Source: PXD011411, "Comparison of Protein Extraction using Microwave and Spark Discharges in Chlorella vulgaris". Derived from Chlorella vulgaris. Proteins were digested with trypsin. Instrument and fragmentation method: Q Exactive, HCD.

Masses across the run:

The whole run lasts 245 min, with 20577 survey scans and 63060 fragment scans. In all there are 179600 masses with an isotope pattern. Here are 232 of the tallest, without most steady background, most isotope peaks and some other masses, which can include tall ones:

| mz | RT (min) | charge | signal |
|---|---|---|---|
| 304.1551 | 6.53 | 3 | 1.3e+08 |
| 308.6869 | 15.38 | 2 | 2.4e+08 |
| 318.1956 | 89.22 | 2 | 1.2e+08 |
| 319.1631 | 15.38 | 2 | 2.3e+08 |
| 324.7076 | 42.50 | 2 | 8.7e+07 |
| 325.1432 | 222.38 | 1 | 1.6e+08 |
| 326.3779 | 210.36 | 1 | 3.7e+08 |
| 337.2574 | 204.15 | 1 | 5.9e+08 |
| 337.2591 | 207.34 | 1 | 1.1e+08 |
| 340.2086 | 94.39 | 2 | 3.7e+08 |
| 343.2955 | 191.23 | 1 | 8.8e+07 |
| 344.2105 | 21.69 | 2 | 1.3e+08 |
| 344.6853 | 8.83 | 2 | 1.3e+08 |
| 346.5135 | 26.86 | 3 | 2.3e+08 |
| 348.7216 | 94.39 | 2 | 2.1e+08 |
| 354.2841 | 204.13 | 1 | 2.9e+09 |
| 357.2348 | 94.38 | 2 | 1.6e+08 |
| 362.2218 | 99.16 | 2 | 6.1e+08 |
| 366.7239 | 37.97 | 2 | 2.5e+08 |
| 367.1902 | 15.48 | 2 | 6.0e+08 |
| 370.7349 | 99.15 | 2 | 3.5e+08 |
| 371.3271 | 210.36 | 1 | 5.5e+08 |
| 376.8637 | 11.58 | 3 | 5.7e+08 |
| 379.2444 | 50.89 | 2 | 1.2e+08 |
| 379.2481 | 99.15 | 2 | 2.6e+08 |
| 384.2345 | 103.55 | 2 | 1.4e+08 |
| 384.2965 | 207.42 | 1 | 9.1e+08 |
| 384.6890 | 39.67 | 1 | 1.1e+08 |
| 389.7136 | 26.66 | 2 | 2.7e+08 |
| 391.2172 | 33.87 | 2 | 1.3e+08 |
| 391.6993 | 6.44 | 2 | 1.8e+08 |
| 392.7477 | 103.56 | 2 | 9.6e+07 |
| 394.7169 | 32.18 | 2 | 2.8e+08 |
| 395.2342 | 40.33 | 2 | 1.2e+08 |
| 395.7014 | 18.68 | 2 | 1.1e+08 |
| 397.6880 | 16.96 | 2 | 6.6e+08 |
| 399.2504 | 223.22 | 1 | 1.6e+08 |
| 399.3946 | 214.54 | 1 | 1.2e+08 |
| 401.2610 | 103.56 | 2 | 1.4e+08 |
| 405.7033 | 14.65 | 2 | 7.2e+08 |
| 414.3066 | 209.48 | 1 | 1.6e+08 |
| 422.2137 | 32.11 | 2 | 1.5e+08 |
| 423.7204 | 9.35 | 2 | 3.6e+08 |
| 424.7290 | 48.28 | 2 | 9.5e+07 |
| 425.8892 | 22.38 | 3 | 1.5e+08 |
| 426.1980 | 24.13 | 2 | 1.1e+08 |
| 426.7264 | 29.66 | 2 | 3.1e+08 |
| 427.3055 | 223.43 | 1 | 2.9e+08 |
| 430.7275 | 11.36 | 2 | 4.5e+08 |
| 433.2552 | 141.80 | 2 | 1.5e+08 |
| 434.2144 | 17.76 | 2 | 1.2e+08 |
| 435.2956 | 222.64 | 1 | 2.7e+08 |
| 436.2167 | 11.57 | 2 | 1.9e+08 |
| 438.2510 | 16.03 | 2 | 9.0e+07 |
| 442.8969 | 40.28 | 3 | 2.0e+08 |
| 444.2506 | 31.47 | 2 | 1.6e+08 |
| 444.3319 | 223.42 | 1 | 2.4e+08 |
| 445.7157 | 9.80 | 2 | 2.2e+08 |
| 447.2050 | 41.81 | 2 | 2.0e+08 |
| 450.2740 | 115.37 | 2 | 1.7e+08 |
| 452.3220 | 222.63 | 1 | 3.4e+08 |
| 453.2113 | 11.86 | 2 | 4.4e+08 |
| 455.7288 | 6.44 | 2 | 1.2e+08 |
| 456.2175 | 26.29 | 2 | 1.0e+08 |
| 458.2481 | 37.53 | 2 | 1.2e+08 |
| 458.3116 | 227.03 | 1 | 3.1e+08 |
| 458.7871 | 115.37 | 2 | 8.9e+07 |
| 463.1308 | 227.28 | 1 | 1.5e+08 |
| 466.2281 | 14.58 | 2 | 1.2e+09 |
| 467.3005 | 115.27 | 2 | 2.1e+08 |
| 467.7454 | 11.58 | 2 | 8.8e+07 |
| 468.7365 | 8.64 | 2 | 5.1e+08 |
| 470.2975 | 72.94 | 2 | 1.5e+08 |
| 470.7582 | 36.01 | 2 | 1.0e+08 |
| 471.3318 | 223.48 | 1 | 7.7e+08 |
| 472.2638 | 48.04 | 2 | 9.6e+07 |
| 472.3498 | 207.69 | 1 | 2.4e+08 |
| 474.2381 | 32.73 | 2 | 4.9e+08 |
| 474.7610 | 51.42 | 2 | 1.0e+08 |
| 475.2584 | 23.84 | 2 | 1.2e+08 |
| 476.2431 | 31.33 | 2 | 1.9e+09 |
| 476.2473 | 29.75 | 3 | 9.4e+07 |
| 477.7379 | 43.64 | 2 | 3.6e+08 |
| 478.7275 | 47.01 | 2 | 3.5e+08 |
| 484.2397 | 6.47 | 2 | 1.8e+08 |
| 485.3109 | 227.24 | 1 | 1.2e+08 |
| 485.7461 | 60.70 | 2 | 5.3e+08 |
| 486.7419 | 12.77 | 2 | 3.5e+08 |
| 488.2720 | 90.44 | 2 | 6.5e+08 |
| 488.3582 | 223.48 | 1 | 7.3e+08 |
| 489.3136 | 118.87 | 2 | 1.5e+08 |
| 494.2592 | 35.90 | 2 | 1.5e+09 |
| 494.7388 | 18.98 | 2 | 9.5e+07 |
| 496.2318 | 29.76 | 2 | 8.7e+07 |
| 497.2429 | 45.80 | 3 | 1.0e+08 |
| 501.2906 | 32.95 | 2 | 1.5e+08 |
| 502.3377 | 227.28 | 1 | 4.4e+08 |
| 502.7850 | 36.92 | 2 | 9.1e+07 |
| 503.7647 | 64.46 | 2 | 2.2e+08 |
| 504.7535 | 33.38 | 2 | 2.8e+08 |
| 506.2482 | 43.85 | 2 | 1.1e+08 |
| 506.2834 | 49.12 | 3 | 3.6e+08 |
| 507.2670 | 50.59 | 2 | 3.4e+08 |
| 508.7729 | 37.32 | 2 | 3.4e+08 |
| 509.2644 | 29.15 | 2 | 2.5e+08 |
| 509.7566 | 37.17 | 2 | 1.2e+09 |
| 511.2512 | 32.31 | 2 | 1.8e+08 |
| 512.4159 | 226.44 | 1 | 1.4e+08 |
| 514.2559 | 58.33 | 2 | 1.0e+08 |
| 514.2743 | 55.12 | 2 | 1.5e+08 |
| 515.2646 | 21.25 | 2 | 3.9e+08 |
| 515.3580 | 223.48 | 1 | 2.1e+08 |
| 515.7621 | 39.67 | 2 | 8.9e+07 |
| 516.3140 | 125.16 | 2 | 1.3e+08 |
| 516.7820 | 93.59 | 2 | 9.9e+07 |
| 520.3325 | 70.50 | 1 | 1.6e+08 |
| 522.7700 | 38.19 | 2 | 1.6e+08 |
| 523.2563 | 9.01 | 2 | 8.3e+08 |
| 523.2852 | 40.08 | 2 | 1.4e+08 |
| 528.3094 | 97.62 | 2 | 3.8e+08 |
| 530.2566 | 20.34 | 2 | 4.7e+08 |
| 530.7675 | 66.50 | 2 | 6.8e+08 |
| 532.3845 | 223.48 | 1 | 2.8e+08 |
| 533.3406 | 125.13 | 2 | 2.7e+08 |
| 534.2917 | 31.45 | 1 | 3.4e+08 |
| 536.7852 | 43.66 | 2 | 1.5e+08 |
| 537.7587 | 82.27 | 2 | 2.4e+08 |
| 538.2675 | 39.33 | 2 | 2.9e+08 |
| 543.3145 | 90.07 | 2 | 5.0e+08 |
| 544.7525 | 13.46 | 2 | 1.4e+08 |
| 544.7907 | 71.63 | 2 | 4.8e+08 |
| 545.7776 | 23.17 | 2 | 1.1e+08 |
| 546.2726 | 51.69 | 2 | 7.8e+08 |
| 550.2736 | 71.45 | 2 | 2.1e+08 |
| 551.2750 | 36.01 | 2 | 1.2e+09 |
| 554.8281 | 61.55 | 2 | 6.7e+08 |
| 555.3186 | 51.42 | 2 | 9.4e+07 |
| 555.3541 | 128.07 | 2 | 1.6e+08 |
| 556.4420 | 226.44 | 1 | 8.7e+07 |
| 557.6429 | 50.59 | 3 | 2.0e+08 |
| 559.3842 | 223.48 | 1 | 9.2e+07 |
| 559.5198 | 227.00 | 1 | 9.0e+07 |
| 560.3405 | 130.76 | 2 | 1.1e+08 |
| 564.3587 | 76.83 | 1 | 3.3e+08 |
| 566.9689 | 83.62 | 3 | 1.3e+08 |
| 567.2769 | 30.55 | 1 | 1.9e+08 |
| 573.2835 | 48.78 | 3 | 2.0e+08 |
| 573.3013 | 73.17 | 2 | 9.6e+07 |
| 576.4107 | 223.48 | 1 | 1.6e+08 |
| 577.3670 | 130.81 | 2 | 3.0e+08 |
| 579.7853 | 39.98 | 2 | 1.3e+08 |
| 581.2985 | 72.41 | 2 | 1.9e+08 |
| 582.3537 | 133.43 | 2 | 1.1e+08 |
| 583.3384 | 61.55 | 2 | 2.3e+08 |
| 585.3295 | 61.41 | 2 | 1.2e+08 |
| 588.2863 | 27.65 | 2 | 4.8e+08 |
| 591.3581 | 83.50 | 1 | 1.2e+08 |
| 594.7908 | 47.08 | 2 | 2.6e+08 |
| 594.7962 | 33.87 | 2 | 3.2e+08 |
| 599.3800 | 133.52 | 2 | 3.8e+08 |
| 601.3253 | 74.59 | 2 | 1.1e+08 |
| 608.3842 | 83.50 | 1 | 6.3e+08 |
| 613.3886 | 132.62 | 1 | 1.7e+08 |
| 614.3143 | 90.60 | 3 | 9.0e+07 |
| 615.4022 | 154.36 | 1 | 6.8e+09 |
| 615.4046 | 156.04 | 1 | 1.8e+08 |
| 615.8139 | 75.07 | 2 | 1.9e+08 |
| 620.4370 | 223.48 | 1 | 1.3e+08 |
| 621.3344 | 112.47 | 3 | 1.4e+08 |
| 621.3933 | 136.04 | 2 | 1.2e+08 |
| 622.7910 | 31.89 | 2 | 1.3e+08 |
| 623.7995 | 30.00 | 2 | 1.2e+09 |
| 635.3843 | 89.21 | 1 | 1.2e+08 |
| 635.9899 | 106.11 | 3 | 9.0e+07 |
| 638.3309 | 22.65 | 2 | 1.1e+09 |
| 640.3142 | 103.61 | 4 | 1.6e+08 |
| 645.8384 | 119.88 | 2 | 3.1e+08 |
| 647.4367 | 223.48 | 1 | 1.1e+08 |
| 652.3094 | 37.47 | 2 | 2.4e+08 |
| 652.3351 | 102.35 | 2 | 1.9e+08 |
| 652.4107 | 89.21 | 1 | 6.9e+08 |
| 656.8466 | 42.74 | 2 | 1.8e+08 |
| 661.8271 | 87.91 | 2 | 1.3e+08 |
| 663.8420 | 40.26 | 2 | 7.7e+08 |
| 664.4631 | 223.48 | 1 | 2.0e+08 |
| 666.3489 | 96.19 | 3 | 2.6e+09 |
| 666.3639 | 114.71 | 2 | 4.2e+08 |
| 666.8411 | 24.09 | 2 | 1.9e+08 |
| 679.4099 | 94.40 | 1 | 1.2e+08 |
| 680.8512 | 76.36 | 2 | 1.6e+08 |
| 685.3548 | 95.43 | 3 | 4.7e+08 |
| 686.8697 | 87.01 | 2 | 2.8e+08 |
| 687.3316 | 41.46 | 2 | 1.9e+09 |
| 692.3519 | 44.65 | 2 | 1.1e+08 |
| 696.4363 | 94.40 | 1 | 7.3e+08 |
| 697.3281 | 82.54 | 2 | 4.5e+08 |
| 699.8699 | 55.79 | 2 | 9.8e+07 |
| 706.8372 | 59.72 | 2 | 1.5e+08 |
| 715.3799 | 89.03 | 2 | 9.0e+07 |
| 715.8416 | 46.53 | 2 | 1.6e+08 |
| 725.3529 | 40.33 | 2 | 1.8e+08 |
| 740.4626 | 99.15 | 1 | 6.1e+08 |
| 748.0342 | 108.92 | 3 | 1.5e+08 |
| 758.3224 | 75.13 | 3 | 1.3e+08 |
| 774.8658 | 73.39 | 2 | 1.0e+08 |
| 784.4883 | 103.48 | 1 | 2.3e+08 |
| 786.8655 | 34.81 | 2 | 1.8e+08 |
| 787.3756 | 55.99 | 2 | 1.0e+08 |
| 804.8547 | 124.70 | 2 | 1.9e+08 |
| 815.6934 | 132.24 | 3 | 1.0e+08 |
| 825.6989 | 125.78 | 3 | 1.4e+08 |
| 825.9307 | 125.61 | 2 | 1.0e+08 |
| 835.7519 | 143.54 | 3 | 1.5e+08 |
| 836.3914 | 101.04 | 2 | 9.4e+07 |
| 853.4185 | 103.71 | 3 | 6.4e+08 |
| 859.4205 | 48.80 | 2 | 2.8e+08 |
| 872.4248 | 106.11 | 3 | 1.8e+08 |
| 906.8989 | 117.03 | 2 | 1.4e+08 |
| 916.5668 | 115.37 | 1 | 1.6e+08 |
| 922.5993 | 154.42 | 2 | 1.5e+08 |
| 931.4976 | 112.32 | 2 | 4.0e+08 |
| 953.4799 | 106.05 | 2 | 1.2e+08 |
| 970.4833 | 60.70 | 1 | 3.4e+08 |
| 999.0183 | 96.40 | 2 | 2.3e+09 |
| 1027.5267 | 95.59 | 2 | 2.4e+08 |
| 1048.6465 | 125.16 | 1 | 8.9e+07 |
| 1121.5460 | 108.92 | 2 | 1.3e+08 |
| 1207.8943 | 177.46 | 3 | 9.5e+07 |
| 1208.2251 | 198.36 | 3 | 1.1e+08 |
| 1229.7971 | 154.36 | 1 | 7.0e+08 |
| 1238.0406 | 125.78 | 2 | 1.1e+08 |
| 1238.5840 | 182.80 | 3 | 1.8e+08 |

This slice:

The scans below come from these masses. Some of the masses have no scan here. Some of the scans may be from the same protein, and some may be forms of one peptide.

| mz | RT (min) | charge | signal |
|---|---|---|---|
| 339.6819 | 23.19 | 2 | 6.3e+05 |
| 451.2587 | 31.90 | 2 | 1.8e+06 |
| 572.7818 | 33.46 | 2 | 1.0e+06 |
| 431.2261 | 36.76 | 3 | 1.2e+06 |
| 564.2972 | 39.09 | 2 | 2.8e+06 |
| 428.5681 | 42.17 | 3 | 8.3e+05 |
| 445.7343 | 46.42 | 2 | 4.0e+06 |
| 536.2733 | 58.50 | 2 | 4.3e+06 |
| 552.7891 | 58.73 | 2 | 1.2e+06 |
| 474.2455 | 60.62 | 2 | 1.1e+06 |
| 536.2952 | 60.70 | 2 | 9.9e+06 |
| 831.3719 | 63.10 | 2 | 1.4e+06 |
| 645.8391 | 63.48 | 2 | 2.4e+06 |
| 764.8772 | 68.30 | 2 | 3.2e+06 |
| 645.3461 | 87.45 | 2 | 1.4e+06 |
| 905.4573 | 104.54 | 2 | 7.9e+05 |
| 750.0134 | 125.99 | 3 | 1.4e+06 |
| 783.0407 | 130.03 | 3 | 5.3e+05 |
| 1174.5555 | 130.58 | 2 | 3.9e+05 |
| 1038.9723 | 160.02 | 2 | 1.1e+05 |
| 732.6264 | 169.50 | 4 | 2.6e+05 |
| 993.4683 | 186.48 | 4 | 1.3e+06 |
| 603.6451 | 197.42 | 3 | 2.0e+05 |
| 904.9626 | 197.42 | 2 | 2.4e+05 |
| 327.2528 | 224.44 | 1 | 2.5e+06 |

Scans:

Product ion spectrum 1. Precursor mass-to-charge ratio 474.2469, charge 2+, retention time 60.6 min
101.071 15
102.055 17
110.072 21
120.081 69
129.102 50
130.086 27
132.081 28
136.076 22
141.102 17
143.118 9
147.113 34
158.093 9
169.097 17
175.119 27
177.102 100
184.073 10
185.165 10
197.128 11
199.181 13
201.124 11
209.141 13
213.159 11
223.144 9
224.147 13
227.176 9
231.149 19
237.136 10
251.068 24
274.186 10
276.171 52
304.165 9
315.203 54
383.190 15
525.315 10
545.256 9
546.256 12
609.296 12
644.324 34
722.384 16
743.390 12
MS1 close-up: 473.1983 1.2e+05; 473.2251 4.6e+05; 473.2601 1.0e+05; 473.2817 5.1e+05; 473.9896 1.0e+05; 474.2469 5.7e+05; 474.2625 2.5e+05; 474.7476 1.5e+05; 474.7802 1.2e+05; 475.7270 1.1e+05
Identified fragments:
147.11	y1 +K
315.20	y3 +PA
545.26	y5 +DD
644.32	y6 +V
743.39	y7 +V
304.17	b2 +(+57.02)-FV
129.10	y1-H2O
130.09	y1-NH3
201.12	y2-NH3
177.10	a1
276.17	a2
141.10	internal-PA-CO
169.10	internal-PA
120.08	immonium F
Candidate: (+57.02)-FVVDDPAK
Reliability: high

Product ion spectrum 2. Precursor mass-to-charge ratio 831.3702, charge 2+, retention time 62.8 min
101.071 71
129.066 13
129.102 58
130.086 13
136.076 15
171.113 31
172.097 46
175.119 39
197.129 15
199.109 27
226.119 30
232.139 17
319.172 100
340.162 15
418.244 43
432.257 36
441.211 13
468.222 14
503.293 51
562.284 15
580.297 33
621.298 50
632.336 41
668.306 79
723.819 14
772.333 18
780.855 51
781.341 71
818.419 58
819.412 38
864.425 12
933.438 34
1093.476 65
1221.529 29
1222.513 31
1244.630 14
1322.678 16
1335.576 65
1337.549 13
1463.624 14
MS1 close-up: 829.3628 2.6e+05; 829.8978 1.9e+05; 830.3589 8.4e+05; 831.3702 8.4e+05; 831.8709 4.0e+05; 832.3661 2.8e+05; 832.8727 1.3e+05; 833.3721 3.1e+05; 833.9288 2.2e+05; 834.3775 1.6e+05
Identified fragments:
175.12	y1 +R
232.14	y2 +G
319.17	y3 +S
432.26	y4 +I
503.29	y5 +A
632.34	y6 +E
818.42	y7 +W
933.44	y8 +D
1093.48	y9 +C(+57.02)
1221.53	y10 +Q
1335.58	y11 +N
1463.62	y12 +Q
780.86	y13 2+ +P
199.11	b2 +TP
441.21	b4 +QN
723.82	y12-NH3 2+
772.33	y13-NH3 2+
171.11	a2
226.12	internal-PQ
340.16	internal-PQN
468.22	internal-PQNQ
101.07	immonium Q
Candidate: TPQNQC(+57.02)DWEAISGR
Reliability: very high

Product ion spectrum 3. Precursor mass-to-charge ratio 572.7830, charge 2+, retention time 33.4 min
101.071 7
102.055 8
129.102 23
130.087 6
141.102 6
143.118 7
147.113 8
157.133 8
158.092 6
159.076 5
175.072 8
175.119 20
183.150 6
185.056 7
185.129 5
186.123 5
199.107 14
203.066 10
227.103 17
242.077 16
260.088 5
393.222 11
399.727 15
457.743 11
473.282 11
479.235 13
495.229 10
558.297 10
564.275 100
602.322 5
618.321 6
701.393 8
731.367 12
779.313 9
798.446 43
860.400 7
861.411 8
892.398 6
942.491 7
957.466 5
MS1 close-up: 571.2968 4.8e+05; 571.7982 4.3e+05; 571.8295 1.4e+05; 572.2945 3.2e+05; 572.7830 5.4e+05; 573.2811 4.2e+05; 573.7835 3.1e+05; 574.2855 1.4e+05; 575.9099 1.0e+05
Identified fragments:
175.12	y1 +R
473.28	y4 +QVA
701.39	y6 +EV
798.45	y7 +P
399.73	y7 2+
942.49	y9 +GS
203.07	b2 +DS
260.09	b3 +G
158.09	y1-NH3
185.06	b2-H2O
242.08	b3-H2O
175.07	a2
564.28	prec-NH3 2+
199.11	internal-PE-CO
227.10	internal-PE
101.07	immonium Q
102.06	immonium E
Candidate: DSGSPEVQVAR
Reliability: very high

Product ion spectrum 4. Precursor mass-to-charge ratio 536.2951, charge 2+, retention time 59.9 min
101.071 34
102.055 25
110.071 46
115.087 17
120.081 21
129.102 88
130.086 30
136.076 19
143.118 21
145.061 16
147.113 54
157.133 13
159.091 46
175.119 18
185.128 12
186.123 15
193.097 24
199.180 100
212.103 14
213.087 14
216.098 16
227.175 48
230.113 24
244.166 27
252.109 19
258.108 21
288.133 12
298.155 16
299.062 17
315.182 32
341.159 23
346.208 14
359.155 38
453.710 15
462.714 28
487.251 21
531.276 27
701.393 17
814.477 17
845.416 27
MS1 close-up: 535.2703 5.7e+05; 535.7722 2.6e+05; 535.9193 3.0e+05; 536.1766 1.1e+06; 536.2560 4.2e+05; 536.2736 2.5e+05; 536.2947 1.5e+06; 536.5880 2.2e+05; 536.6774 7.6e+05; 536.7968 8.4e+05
Identified fragments:
359.16	y3 +PNE
487.25	y4 +K
845.42	y7 +ATW
227.18	b2 +IL
199.18	a2
102.06	immonium E
159.09	immonium W
Candidate: ILATWKPNE
Reliability: high

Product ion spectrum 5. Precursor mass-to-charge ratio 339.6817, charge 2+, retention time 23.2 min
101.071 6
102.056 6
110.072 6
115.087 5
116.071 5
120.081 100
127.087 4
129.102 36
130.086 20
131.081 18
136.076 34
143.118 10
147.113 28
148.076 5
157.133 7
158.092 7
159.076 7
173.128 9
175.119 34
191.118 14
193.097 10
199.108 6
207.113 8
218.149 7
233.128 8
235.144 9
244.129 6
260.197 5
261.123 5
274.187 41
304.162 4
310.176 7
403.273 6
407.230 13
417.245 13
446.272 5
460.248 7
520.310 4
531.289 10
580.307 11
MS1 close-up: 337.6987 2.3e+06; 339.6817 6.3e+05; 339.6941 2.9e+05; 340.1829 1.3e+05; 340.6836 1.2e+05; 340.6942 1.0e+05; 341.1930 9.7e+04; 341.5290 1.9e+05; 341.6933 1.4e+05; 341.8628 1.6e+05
Identified fragments:
147.11	y1 +K
460.25	y6
531.29	y7 +A
129.10	y1-H2O
130.09	y1-NH3
191.12	a2
120.08	immonium F
Candidate: FAAGGAGK
Reliability: moderate

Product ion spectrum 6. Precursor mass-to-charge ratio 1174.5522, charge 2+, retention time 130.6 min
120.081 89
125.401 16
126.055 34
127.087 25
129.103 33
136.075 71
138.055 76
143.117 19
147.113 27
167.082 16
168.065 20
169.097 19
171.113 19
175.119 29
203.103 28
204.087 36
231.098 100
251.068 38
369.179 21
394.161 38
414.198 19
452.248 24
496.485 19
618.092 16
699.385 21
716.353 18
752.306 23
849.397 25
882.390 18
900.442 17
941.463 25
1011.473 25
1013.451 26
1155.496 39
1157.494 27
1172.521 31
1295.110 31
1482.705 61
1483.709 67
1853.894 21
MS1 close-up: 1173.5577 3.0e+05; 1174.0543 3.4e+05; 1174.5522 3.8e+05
Identified fragments:
147.11	y1 +K
452.25	y4 +AAY
941.46	y8
1482.71	y14
1853.89	y18
231.10	b2 +TE
394.16	b3 +Y
129.10	y1-H2O
203.10	a2
414.20	internal-GLQD
120.08	immonium F
136.08	immonium Y
1483.71	y14 iso1
Candidate: TEYVGGWAGGEQGLQDFVAAYK with an M+2 precursor
Reliability: moderate
Close rivals: TEYVGGWAGGEQ(+0.98)GLQDFVAAYK with an M+1 precursor (very low)

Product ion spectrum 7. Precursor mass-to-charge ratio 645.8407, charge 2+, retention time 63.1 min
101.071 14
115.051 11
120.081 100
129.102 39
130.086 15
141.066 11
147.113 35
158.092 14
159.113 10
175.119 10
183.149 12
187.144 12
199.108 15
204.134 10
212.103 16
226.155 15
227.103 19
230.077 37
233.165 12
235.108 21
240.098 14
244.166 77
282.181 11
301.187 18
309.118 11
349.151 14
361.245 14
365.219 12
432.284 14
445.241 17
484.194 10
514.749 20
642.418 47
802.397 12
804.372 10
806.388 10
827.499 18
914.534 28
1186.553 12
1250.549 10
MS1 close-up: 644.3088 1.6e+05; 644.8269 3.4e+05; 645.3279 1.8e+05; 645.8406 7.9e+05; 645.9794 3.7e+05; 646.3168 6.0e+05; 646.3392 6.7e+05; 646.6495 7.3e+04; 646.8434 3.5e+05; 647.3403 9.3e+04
Identified fragments:
147.11	y1 +K
361.25	y3 +TI
432.28	y4 +A
642.42	y6 +PI
827.50	y8 +GQ
914.53	y9 +S
115.05	b2 +GG
230.08	b3 +D
129.10	y1-H2O
130.09	y1-NH3
282.18	internal-PIA
101.07	immonium Q
120.08	immonium F
Candidate: GGDFSGQPIATIK
Reliability: very high

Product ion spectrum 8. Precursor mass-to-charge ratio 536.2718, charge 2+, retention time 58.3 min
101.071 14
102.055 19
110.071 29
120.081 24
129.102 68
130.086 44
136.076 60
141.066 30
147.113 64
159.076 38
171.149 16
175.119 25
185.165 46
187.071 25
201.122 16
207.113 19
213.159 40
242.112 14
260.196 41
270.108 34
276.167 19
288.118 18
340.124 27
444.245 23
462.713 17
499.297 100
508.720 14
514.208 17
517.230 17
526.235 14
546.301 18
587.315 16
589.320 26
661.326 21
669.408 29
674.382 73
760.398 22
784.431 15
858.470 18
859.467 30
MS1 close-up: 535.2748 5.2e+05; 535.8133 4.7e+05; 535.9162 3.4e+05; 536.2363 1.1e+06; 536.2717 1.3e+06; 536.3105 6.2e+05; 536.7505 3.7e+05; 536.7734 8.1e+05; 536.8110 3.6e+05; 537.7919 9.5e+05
Identified fragments:
175.12	y1 +R
499.30	y5
669.41	y7 +GL
784.43	y8 +D
187.07	b2 +DA
288.12	b3 +T
270.11	b3-H2O
159.08	a2
Candidate: DATDGLPVAGR
Reliability: moderate

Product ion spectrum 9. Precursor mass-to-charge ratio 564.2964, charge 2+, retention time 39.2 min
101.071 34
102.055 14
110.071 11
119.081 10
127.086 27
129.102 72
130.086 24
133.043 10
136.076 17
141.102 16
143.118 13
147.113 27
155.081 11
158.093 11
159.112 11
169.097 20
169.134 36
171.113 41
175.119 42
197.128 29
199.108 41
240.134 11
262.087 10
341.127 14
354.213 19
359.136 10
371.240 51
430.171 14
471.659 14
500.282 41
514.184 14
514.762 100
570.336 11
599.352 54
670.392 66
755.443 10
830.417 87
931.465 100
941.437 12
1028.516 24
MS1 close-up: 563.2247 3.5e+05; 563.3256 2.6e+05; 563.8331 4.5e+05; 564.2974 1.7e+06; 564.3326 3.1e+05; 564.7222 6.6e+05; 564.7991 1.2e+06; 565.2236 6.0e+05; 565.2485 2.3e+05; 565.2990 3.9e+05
Identified fragments:
175.12	y1 +R
371.24	y3 +PV
500.28	y4 +E
599.35	y5 +V
670.39	y6 +A
830.42	y7 +C(+57.02)
931.47	y8 +T
1028.52	y9 +P
514.76	y9 2+
197.13	b2 +VP
158.09	y1-NH3
354.21	y3-NH3
169.13	a2
143.12	internal-AV-CO
171.11	internal-AV
199.11	internal-PT
262.09	internal-TC(+57.02)
341.13	internal-PTC(+57.02)-H2O
359.14	internal-PTC(+57.02)
102.06	immonium E
133.04	immonium C(cam)
Candidate: VPTC(+57.02)AVEPVR
Reliability: very high

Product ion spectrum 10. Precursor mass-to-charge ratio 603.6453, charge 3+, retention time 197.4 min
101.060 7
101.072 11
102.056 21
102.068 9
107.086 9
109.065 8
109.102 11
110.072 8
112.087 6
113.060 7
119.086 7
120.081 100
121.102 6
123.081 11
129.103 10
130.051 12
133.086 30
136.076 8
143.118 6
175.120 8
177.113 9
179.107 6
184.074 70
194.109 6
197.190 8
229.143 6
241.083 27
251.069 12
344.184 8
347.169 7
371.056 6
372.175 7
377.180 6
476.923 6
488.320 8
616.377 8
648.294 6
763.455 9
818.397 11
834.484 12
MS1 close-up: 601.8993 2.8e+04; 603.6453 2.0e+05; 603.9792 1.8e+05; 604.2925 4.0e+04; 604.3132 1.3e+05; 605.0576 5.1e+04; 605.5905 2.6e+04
Identified fragments:
175.12	y1 +R
488.32	y4 +SLL
616.38	y5 +Q
763.46	y6 +F
834.48	y7 +A
130.05	b1 +(+42.01)-S
372.18	b3 +EL
241.08	b2-H2O
102.06	a1
344.18	a3
101.07	immonium Q
112.09	immonium R-NH3
120.08	immonium F
Candidate: (+42.01)-SELEQAFQAFQSLLR
Reliability: high

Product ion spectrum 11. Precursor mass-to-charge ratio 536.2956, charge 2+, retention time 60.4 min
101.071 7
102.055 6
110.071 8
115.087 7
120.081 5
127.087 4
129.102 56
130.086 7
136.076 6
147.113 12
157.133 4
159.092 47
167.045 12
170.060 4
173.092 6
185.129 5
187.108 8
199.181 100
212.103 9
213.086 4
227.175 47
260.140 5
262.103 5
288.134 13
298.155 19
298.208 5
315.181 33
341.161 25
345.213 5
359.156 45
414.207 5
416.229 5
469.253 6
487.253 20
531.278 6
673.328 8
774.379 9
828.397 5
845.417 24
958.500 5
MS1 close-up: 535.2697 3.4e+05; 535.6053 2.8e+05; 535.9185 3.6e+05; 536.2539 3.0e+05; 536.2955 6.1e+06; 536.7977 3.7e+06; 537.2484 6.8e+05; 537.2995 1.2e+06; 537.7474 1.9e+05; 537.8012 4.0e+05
The same precursor as scan 4. The peaks in common include that scan's b2, y3, y4 and y7.
Identified fragments:
262.10	y2 +NE
359.16	y3 +P
487.25	y4 +K
673.33	y5 +W
774.38	y6 +T
845.42	y7 +A
958.50	y8 +L
227.18	b2 +IL
828.40	y7-NH3
414.21	y7-H2O 2+
199.18	a2
157.13	internal-LA-CO
173.09	internal-AT
185.13	internal-LA
212.10	internal-PN
260.14	internal-TW-CO
288.13	internal-TW
315.18	internal-WK
416.23	internal-TWK
102.06	immonium E
159.09	immonium W
Candidate: ILATWKPNE
Reliability: very high

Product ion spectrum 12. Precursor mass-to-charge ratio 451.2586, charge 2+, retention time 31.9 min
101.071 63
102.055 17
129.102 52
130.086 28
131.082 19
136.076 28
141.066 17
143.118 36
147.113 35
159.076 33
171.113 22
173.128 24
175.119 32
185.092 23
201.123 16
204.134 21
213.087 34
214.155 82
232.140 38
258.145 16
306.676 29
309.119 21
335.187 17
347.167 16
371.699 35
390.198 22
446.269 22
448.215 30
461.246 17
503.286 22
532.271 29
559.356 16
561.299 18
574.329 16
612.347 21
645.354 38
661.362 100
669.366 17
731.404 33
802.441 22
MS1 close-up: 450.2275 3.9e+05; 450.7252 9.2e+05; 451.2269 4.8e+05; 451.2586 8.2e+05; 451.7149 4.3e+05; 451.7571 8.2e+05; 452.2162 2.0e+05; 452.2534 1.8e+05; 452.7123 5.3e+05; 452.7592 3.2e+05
Identified fragments:
175.12	y1 +R
446.27	y4 +AVT
559.36	y5 +I
731.40	y7 +GD
802.44	y8 +A
171.11	b2 +VA
143.12	a2
Candidate: VAGDIAVTR
Reliability: very high

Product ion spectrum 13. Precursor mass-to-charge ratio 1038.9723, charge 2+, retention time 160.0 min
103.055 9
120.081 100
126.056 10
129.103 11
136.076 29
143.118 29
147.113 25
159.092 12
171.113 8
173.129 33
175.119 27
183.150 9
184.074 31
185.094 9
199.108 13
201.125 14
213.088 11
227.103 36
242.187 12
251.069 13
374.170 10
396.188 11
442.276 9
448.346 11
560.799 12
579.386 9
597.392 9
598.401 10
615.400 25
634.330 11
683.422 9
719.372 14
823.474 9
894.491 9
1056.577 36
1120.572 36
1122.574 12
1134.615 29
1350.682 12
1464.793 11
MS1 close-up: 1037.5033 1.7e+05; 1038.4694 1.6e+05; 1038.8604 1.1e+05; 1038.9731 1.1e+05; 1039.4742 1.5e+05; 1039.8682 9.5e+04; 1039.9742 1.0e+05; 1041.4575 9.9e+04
Identified fragments: none
Candidate: unknown

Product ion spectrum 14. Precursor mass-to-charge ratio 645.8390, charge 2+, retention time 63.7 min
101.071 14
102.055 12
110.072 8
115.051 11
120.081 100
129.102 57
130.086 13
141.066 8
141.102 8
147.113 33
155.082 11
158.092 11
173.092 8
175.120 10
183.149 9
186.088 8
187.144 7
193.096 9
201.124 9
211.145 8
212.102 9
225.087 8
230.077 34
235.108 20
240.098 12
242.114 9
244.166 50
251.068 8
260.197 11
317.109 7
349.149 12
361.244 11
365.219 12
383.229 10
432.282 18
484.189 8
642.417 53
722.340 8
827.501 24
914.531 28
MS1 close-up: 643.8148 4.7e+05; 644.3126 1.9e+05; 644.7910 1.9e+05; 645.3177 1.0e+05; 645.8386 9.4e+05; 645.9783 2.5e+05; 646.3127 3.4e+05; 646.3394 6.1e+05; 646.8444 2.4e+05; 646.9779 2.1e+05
The same precursor as scan 7. Shared peaks include scan 7's b2, b3, y1, y3, y4, y6, y8 and y9.
Identified fragments:
147.11	y1 +K
260.20	y2 +I
361.24	y3 +T
432.28	y4 +A
642.42	y6 +PI
827.50	y8 +GQ
914.53	y9 +S
115.05	b2 +GG
230.08	b3 +D
129.10	y1-H2O
130.09	y1-NH3
155.08	internal-AT-H2O
158.09	internal-GQ-CO
173.09	internal-AT
183.15	internal-PI-CO
186.09	internal-GQ
211.15	internal-PI
235.11	internal-FS
383.23	internal-PIAT
101.07	immonium Q
120.08	immonium F
Candidate: GGDFSGQPIATIK
Reliability: very high

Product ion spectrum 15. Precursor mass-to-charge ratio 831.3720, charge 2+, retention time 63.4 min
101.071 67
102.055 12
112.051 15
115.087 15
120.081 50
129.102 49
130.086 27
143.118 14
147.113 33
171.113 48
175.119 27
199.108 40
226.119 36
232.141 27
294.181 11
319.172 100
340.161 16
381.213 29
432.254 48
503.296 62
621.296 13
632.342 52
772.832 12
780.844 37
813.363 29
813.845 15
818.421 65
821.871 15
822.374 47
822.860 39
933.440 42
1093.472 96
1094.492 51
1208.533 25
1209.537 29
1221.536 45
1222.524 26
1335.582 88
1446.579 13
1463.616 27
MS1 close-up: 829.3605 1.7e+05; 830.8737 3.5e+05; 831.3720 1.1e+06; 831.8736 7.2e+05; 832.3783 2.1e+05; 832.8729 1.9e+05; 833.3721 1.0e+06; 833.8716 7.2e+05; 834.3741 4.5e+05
Same precursor as scan 2. Shared peaks include scan 2's y6, y7, y8, y9, y10, y11, y12 and y13 2+.
Identified fragments:
175.12	y1 +R
232.14	y2 +G
319.17	y3 +S
432.25	y4 +I
503.30	y5 +A
632.34	y6 +E
818.42	y7 +W
933.44	y8 +D
1093.47	y9 +C(+57.02)
1221.54	y10 +Q
1335.58	y11 +N
1463.62	y12 +Q
780.84	y13 2+ +P
199.11	b2 +TP
1446.58	y12-NH3
171.11	a2
822.37	prec-H2O 2+
822.86	prec-NH3 2+
226.12	internal-PQ
340.16	internal-PQN
101.07	immonium Q
102.06	immonium E
Candidate: TPQNQC(+57.02)DWEAISGR
Reliability: very high

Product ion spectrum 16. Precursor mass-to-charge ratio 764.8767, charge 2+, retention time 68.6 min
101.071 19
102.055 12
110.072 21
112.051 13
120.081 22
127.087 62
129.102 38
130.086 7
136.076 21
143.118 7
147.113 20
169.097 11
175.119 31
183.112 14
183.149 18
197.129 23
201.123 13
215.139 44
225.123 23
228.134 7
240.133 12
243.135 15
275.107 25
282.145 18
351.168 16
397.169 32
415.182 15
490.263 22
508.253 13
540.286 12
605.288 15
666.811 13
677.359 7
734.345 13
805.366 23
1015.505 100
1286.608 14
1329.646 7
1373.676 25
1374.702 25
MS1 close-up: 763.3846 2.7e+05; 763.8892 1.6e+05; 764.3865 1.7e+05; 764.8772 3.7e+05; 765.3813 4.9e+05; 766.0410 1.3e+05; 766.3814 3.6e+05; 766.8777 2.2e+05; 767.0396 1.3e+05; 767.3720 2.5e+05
Identified fragments:
147.11	y1 +K
490.26	y5
605.29	y6 +D
805.37	y8 +AE
1015.51	y10 +PI
508.25	y10 2+
1286.61	y13 +GDV
243.14	b2 +EI
415.18	b4 +GD
129.10	y1-H2O
130.09	y1-NH3
225.12	b2-H2O
282.15	b3-H2O
397.17	b4-H2O
102.06	a1
215.14	a2
197.13	internal-VP
101.07	immonium Q
Candidate: EIGDVPIAEDGQGTK
Reliability: very high

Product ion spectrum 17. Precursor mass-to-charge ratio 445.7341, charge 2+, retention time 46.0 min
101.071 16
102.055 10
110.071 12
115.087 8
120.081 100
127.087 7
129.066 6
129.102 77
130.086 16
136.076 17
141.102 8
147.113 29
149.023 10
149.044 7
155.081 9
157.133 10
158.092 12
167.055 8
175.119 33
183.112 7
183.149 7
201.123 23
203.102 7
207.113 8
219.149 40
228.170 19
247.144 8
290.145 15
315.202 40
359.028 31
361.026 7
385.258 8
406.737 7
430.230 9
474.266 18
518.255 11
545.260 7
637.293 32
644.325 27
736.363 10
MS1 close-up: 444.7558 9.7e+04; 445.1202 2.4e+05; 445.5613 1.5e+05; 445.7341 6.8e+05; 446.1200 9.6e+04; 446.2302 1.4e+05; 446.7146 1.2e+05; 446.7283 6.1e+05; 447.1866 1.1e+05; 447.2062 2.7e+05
Compared with scan 1, this peptide measures about 57.03 Da lighter. Shared peaks include that scan's y1, y3, y5 and y6. Shifted by that mass: scan 1's b2 to 247.14.
Identified fragments:
147.11	y1 +K
315.20	y3 +PA
430.23	y4 +D
545.26	y5 +D
644.33	y6 +V
247.14	b2 +FV
129.10	y1-H2O
130.09	y1-NH3
201.12	y2-NH3
219.15	a2
120.08	immonium F
Candidate: FVVDDPAK
Reliability: very high

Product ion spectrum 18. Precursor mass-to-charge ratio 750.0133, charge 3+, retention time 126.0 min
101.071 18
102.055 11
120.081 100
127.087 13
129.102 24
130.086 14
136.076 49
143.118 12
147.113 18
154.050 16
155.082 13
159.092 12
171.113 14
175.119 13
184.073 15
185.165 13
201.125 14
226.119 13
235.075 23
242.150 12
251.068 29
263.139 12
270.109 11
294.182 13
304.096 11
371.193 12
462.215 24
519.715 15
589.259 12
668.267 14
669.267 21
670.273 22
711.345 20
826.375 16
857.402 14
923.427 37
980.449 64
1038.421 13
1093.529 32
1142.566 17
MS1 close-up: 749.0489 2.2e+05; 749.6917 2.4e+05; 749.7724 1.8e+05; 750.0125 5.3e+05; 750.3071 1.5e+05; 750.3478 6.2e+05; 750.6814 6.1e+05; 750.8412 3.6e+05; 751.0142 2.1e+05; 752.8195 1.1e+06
Identified fragments:
147.11	y1 +K
294.18	y2 +F
711.35	y6
826.38	y7 +D
923.43	y8 +P
462.22	y8 2+
980.45	y9 +G
1093.53	y10 +I
235.08	b2 +SM(+15.99)
129.10	y1-H2O
130.09	y1-NH3
304.10	b3-H2O
371.19	b4-CH4SO
1038.42	b10-H2O
127.09	internal-GP-CO
143.12	internal-IG-CO
155.08	internal-GP
171.11	internal-IG
201.13	internal-SI
270.11	internal-GPD
120.08	immonium F
159.09	immonium W
Candidate: SM(+15.99)SISGDNFTVIGPDGSAW(+15.99)FK
Reliability: very low

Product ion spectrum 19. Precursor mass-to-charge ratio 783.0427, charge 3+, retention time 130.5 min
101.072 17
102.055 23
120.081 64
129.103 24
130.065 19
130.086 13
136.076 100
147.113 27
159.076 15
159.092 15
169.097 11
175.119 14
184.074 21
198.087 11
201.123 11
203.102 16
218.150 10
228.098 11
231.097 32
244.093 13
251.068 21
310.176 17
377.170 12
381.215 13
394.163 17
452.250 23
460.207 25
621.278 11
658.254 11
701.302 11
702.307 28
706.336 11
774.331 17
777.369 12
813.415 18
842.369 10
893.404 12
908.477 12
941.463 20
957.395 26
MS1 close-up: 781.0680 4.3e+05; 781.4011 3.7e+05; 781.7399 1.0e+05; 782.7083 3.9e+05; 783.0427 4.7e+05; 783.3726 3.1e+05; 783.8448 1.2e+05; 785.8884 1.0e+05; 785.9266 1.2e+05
Identified fragments:
147.11	y1 +K
310.18	y2 +Y
381.22	y3 +A
452.25	y4 +A
813.42	y7 +DFV
941.46	y8 +Q
231.10	b2 +TE
394.16	b3 +Y
129.10	y1-H2O
130.09	y1-NH3
203.10	a2
244.09	internal-QD
101.07	immonium Q
102.06	immonium E
120.08	immonium F
136.08	immonium Y
159.09	immonium W
Candidate: TEYVGGWAGGEQGLQDFVAAYK with an M+1 precursor
Reliability: high

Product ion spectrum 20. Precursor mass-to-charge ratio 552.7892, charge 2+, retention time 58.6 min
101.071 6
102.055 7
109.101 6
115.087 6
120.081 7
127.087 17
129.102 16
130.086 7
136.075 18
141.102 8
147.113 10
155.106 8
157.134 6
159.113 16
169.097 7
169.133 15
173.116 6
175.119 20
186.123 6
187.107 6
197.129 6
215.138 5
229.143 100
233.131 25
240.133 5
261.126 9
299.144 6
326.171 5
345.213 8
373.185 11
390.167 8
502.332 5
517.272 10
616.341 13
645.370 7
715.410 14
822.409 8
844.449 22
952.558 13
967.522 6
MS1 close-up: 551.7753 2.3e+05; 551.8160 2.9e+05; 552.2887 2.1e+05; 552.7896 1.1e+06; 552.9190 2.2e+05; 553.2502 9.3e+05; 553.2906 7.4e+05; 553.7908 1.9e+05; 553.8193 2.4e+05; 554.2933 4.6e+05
Identified fragments:
175.12	y1 +R
517.27	y4 +LND
616.34	y5 +V
715.41	y6 +V
844.45	y7 +E
261.13	b2 +M(+15.99)I
390.17	b3 +E
197.13	b2-CH4SO
326.17	b3-CH4SO
233.13	a2
102.06	immonium E
Candidate: M(+15.99)IEVVLNDR
Reliability: very high

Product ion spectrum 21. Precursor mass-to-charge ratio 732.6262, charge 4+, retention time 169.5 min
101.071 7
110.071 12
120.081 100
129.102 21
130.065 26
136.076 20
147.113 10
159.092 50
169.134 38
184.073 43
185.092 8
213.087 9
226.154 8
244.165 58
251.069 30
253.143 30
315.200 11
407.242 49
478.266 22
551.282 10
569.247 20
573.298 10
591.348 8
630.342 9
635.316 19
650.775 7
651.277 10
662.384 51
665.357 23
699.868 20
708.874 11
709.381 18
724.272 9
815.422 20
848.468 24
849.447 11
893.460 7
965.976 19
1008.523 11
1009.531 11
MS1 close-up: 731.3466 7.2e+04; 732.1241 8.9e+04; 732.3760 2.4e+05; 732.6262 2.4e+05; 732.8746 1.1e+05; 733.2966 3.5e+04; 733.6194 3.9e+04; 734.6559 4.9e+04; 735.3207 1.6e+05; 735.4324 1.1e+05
Identified fragments: none
Candidate: not identified

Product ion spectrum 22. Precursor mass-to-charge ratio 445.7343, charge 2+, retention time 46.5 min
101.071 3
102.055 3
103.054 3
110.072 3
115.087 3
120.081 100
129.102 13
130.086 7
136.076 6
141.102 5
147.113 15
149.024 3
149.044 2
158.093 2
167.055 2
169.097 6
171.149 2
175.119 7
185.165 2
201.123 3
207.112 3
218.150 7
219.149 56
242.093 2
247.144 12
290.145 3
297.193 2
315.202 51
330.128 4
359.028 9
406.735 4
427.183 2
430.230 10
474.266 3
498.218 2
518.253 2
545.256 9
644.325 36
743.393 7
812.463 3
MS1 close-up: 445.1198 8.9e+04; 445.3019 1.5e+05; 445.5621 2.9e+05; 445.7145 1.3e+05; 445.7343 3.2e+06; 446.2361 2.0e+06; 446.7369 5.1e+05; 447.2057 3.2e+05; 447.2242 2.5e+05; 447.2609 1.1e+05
Same precursor as scan 17. Recurring here: that scan's b2, y1, y3, y4, y5 and y6.
Identified fragments:
147.11	y1 +K
218.15	y2 +A
315.20	y3 +P
430.23	y4 +D
545.26	y5 +D
644.33	y6 +V
743.39	y7 +V
247.14	b2 +FV
129.10	y1-H2O
130.09	y1-NH3
201.12	y2-NH3
297.19	y3-H2O
219.15	a2
141.10	internal-PA-CO
169.10	internal-PA
330.13	internal-VDD
427.18	internal-VDDP
120.08	immonium F
Candidate: FVVDDPAK
Reliability: very high

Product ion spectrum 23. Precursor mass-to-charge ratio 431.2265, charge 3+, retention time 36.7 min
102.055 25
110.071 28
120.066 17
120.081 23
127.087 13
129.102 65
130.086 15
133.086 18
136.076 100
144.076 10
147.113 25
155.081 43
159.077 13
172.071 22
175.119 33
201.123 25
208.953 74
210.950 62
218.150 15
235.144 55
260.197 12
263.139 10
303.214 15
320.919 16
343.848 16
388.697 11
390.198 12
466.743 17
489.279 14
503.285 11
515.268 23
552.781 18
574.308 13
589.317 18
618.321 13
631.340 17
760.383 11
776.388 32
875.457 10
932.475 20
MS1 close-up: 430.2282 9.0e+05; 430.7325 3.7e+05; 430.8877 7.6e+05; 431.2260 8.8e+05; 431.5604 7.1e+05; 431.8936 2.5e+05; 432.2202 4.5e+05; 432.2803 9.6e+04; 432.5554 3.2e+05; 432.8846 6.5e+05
Identified fragments:
175.12	y1 +R
303.21	y2 +K
489.28	y4 +GE
618.32	y5 +E
776.39	y7 +GT
388.70	y7 2+
875.46	y8 +V
932.48	y9 +G
466.74	y9 2+
515.27	y10 2+ +P
343.85	y10 3+
263.14	b2 +YV
235.14	a2
102.06	immonium E
136.08	immonium Y
Candidate: YVPGVGTEGEKR
Reliability: very high

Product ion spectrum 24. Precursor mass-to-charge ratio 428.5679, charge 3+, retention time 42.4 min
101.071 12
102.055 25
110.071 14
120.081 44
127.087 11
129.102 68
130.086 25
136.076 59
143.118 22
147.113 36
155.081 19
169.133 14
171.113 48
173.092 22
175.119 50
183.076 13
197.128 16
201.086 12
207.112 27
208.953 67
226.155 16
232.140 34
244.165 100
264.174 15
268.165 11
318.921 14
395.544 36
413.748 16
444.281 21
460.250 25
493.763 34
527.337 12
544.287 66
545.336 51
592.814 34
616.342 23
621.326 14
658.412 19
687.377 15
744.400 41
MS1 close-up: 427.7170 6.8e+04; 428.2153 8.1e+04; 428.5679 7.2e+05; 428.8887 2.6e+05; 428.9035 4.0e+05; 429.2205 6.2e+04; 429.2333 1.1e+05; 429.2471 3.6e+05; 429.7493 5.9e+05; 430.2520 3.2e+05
Against scan 9, the neutral mass is about 156.10 Da heavier. Recurring here: that scan's b2 and y1. Moved by the same mass, divided by the ion's charge: scan 9's y3 to 527.34 (y4 here), y9 2+ to 592.81 (y10 2+ here).
Identified fragments:
175.12	y1 +R
527.34	y4 +PVR
264.17	y4 2+
413.75	y7 2+ +AVE
493.76	y8 2+ +C(+57.02)
544.29	y9 2+ +T
592.81	y10 2+ +P
395.54	y10 3+
197.13	b2 +VP
169.13	a2
102.06	immonium E
Candidate: VPTC(+57.02)AVEPVRR
Reliability: very high

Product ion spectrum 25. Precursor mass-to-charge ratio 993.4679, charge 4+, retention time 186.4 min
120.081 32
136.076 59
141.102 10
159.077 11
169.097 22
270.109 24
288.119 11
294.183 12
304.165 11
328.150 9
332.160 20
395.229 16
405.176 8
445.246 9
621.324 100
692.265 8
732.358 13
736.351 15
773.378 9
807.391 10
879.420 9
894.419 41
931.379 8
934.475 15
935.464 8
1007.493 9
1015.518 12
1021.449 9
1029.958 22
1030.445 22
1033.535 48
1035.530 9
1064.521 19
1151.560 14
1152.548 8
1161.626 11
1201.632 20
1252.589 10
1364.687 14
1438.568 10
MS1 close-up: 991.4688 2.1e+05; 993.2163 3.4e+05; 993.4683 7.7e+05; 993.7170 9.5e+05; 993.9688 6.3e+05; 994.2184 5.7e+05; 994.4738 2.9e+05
Identified fragments: none
Candidate: no reliable match

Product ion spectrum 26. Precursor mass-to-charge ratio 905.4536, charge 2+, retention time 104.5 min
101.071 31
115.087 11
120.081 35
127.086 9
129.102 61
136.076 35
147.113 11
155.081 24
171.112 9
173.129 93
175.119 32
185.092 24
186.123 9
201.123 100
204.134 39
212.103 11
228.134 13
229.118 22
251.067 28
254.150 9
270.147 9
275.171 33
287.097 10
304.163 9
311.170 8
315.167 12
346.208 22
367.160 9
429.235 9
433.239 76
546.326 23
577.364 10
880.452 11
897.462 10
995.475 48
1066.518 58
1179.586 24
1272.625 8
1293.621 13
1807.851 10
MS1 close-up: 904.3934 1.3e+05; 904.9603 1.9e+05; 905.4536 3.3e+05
Identified fragments:
147.11	y1 +K
204.13	y2 +G
275.17	y3 +A
346.21	y4 +A
433.24	y5 +S
546.33	y6 +I
880.45	y9 +GNY
995.48	y10 +D
1066.52	y11 +A
1179.59	y12 +L
201.12	b2 +SL
429.24	b4 +LD
129.10	y1-H2O
186.12	y2-H2O
173.13	a2
228.13	internal-NL
229.12	internal-LD
287.10	internal-DGN
315.17	internal-SNL
136.08	immonium Y
Candidate: SLLDSNLADGNYISAAGK with an M+1 precursor
Reliability: very high

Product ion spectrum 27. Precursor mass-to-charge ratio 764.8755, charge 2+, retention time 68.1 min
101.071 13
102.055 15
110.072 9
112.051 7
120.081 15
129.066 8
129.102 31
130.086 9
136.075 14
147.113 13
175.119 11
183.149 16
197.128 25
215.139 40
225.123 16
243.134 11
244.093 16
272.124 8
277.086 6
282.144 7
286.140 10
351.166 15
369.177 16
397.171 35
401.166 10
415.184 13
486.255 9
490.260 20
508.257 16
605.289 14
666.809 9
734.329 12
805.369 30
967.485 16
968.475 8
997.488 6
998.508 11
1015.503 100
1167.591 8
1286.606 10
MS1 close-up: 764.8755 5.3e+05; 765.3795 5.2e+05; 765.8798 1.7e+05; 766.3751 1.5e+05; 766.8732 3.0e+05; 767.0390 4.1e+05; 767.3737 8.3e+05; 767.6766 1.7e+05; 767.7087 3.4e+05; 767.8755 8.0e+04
Same precursor as scan 16. Recurring here: that scan's b4, y1, y5, y6, y8, y10, y10 2+ and y13.
Identified fragments:
147.11	y1 +K
490.26	y5
605.29	y6 +D
734.33	y7 +E
805.37	y8 +A
1015.50	y10 +PI
508.26	y10 2+
1286.61	y13 +GDV
243.13	b2 +EI
415.18	b4 +GD
129.10	y1-H2O
130.09	y1-NH3
997.49	y10-H2O
225.12	b2-H2O
282.14	b3-H2O
397.17	b4-H2O
102.06	a1
215.14	a2
197.13	internal-VP
272.12	internal-GDV
286.14	internal-IGD
369.18	internal-GDVP
101.07	immonium Q
Candidate: EIGDVPIAEDGQGTK
Reliability: very high

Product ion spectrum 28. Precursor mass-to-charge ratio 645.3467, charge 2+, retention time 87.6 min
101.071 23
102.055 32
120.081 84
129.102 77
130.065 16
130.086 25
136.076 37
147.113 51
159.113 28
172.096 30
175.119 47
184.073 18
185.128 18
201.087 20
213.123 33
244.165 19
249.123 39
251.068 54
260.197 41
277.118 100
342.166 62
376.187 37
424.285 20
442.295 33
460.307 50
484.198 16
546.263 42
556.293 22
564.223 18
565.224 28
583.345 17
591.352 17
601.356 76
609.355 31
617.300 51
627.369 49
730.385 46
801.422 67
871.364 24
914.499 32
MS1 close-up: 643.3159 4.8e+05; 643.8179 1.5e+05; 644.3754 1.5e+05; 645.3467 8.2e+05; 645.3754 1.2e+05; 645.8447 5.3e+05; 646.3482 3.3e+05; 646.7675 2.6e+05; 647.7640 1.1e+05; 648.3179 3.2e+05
Identified fragments:
175.12	y1 +R
546.26	y5
617.30	y6 +A
730.39	y7 +L
801.42	y8 +A
914.50	y9 +I
277.12	b2 +FE
376.19	b3 +V
249.12	a2
101.07	immonium Q
102.06	immonium E
120.08	immonium F
Candidate: FEVIALAGGQER
Reliability: very high

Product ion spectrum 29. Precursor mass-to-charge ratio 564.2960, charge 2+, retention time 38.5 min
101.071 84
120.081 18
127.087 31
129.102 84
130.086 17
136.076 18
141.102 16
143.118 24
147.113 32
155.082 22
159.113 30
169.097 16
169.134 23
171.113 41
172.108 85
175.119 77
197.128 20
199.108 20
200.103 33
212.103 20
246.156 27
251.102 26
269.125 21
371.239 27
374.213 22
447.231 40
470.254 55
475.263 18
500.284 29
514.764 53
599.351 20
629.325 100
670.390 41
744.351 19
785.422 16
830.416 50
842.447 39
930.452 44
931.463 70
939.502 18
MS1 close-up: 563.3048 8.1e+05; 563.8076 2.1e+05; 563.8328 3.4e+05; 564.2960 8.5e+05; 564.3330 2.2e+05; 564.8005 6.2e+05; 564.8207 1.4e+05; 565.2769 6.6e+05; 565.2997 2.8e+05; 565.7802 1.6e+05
Same precursor as scan 9. Recurring here: that scan's y1, y3, y4, y5, y6, y7, y8 and y9 2+.
Identified fragments:
175.12	y1 +R
371.24	y3 +PV
500.28	y4 +E
599.35	y5 +V
670.39	y6 +A
830.42	y7 +C(+57.02)
931.46	y8 +T
514.76	y9 2+ +P
197.13	b2 +VP
169.13	a2
Candidate: VPTC(+57.02)AVEPVR
Reliability: very high
Looks chimeric with: SVPGGPALGSAGR (2+, m/z 563.30): y5 447.23, y9 785.42, y10 842.45, y11 939.50

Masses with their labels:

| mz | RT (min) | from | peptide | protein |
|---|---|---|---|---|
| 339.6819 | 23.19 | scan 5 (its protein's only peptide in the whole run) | FAAGGAGK (uncertain) | PHD-type domain-containing protein (A0A9D4TQ87), if the peptide is right (rests on one peptide) |
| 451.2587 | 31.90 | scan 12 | VAGDIAVTR | glutamate synthase (NADH) (A0A9D4YWG1) |
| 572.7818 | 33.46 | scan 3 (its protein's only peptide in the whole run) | DSGSPEVQVAR | 30S ribosomal protein S15 (A0A9D4TYM0) (rests on one peptide) |
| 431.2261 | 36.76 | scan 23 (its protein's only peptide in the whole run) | YVPGVGTEGEKR | Peptidase S1 domain-containing protein (A0A9D4TSX2) (rests on one peptide) |
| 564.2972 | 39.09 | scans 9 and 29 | VPTC(+57.02)AVEPVR | Uncharacterized protein (A0A9D4TWP5) |
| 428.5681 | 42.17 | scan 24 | VPTC(+57.02)AVEPVRR | Uncharacterized protein (A0A9D4TWP5) |
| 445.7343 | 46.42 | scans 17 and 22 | FVVDDPAK | Uncharacterized protein (A0A9D4TYM8) |
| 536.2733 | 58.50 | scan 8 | DATDGLPVAGR (uncertain) | glutamate synthase (NADH) (A0A9D4YWG1), if the peptide is right |
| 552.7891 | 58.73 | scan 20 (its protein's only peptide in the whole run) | M(+15.99)IEVVLNDR | Ubiquitin-like domain-containing protein (A0A9D4YZL6) (rests on one peptide) |
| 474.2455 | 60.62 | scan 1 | (+57.02)-FVVDDPAK | Uncharacterized protein (A0A9D4TYM8) |
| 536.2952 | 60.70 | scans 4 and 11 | ILATWKPNE | Uncharacterized protein (A0A9D4TWP5) |
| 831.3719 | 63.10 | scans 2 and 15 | TPQNQC(+57.02)DWEAISGR | Uncharacterized protein (A0A9D4TWP5) |
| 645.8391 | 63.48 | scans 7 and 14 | GGDFSGQPIATIK | Uncharacterized protein (A0A9D4TNF7) |
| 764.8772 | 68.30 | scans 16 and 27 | EIGDVPIAEDGQGTK | Uncharacterized protein (A0A9D4TYM8) |
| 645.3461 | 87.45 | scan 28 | FEVIALAGGQER | Uncharacterized protein (A0A9D4TNF7) |
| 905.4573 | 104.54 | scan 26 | SLLDSNLADGNYISAAGK with an M+1 precursor | glutamate synthase (NADH) (A0A9D4YWG1) |
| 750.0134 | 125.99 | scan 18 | SM(+15.99)SISGDNFTVIGPDGSAW(+15.99)FK (only a guess) | Uncharacterized protein (A0A9D4TNF7), if the peptide is right |
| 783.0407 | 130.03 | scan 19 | TEYVGGWAGGEQGLQDFVAAYK with an M+1 precursor | Uncharacterized protein (A0A9D4TYM8) |
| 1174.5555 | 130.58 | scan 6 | TEYVGGWAGGEQGLQDFVAAYK with an M+2 precursor (uncertain) | Uncharacterized protein (A0A9D4TYM8), if the peptide is right |
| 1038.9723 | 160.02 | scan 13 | unknown | - |
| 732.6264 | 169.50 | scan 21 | unknown | - |
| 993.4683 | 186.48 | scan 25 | unknown | - |
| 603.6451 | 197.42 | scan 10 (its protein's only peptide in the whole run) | (+42.01)-SELEQAFQAFQSLLR | Uncharacterized protein (A0A9D4TG39) (rests on one peptide) |
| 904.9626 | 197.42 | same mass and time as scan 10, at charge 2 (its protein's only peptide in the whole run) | (+42.01)-SELEQAFQAFQSLLR | Uncharacterized protein (A0A9D4TG39) (rests on one peptide) |
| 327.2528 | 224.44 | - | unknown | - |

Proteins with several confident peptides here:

- Scans 1, 16, 17, 19, 22 and 27: 3 peptides of Uncharacterized protein (D9Q98_000615, A0A9D4TYM8). These scans cover residues 72-79, 84-105 and 173-187 of its 300 residues. Scan 6 may belong here too.
- Scans 2, 4, 9, 11, 15, 24 and 29: 4 peptides of Uncharacterized protein (D9Q98_001950, A0A9D4TWP5). These scans cover residues 232-265 of its 265 residues.
- Scans 7, 14 and 28: 2 peptides of Uncharacterized protein (D9Q98_004865, A0A9D4TNF7). These scans cover residues 104-116 and 149-160 of its 217 residues. Scan 18 may belong here too.
- Scans 12 and 26: 2 peptides of glutamate synthase (NADH) (D9Q98_005784, A0A9D4YWG1). These scans cover residues 1086-1094 and 2005-2022 of its 2254 residues. Scan 8 may belong here too.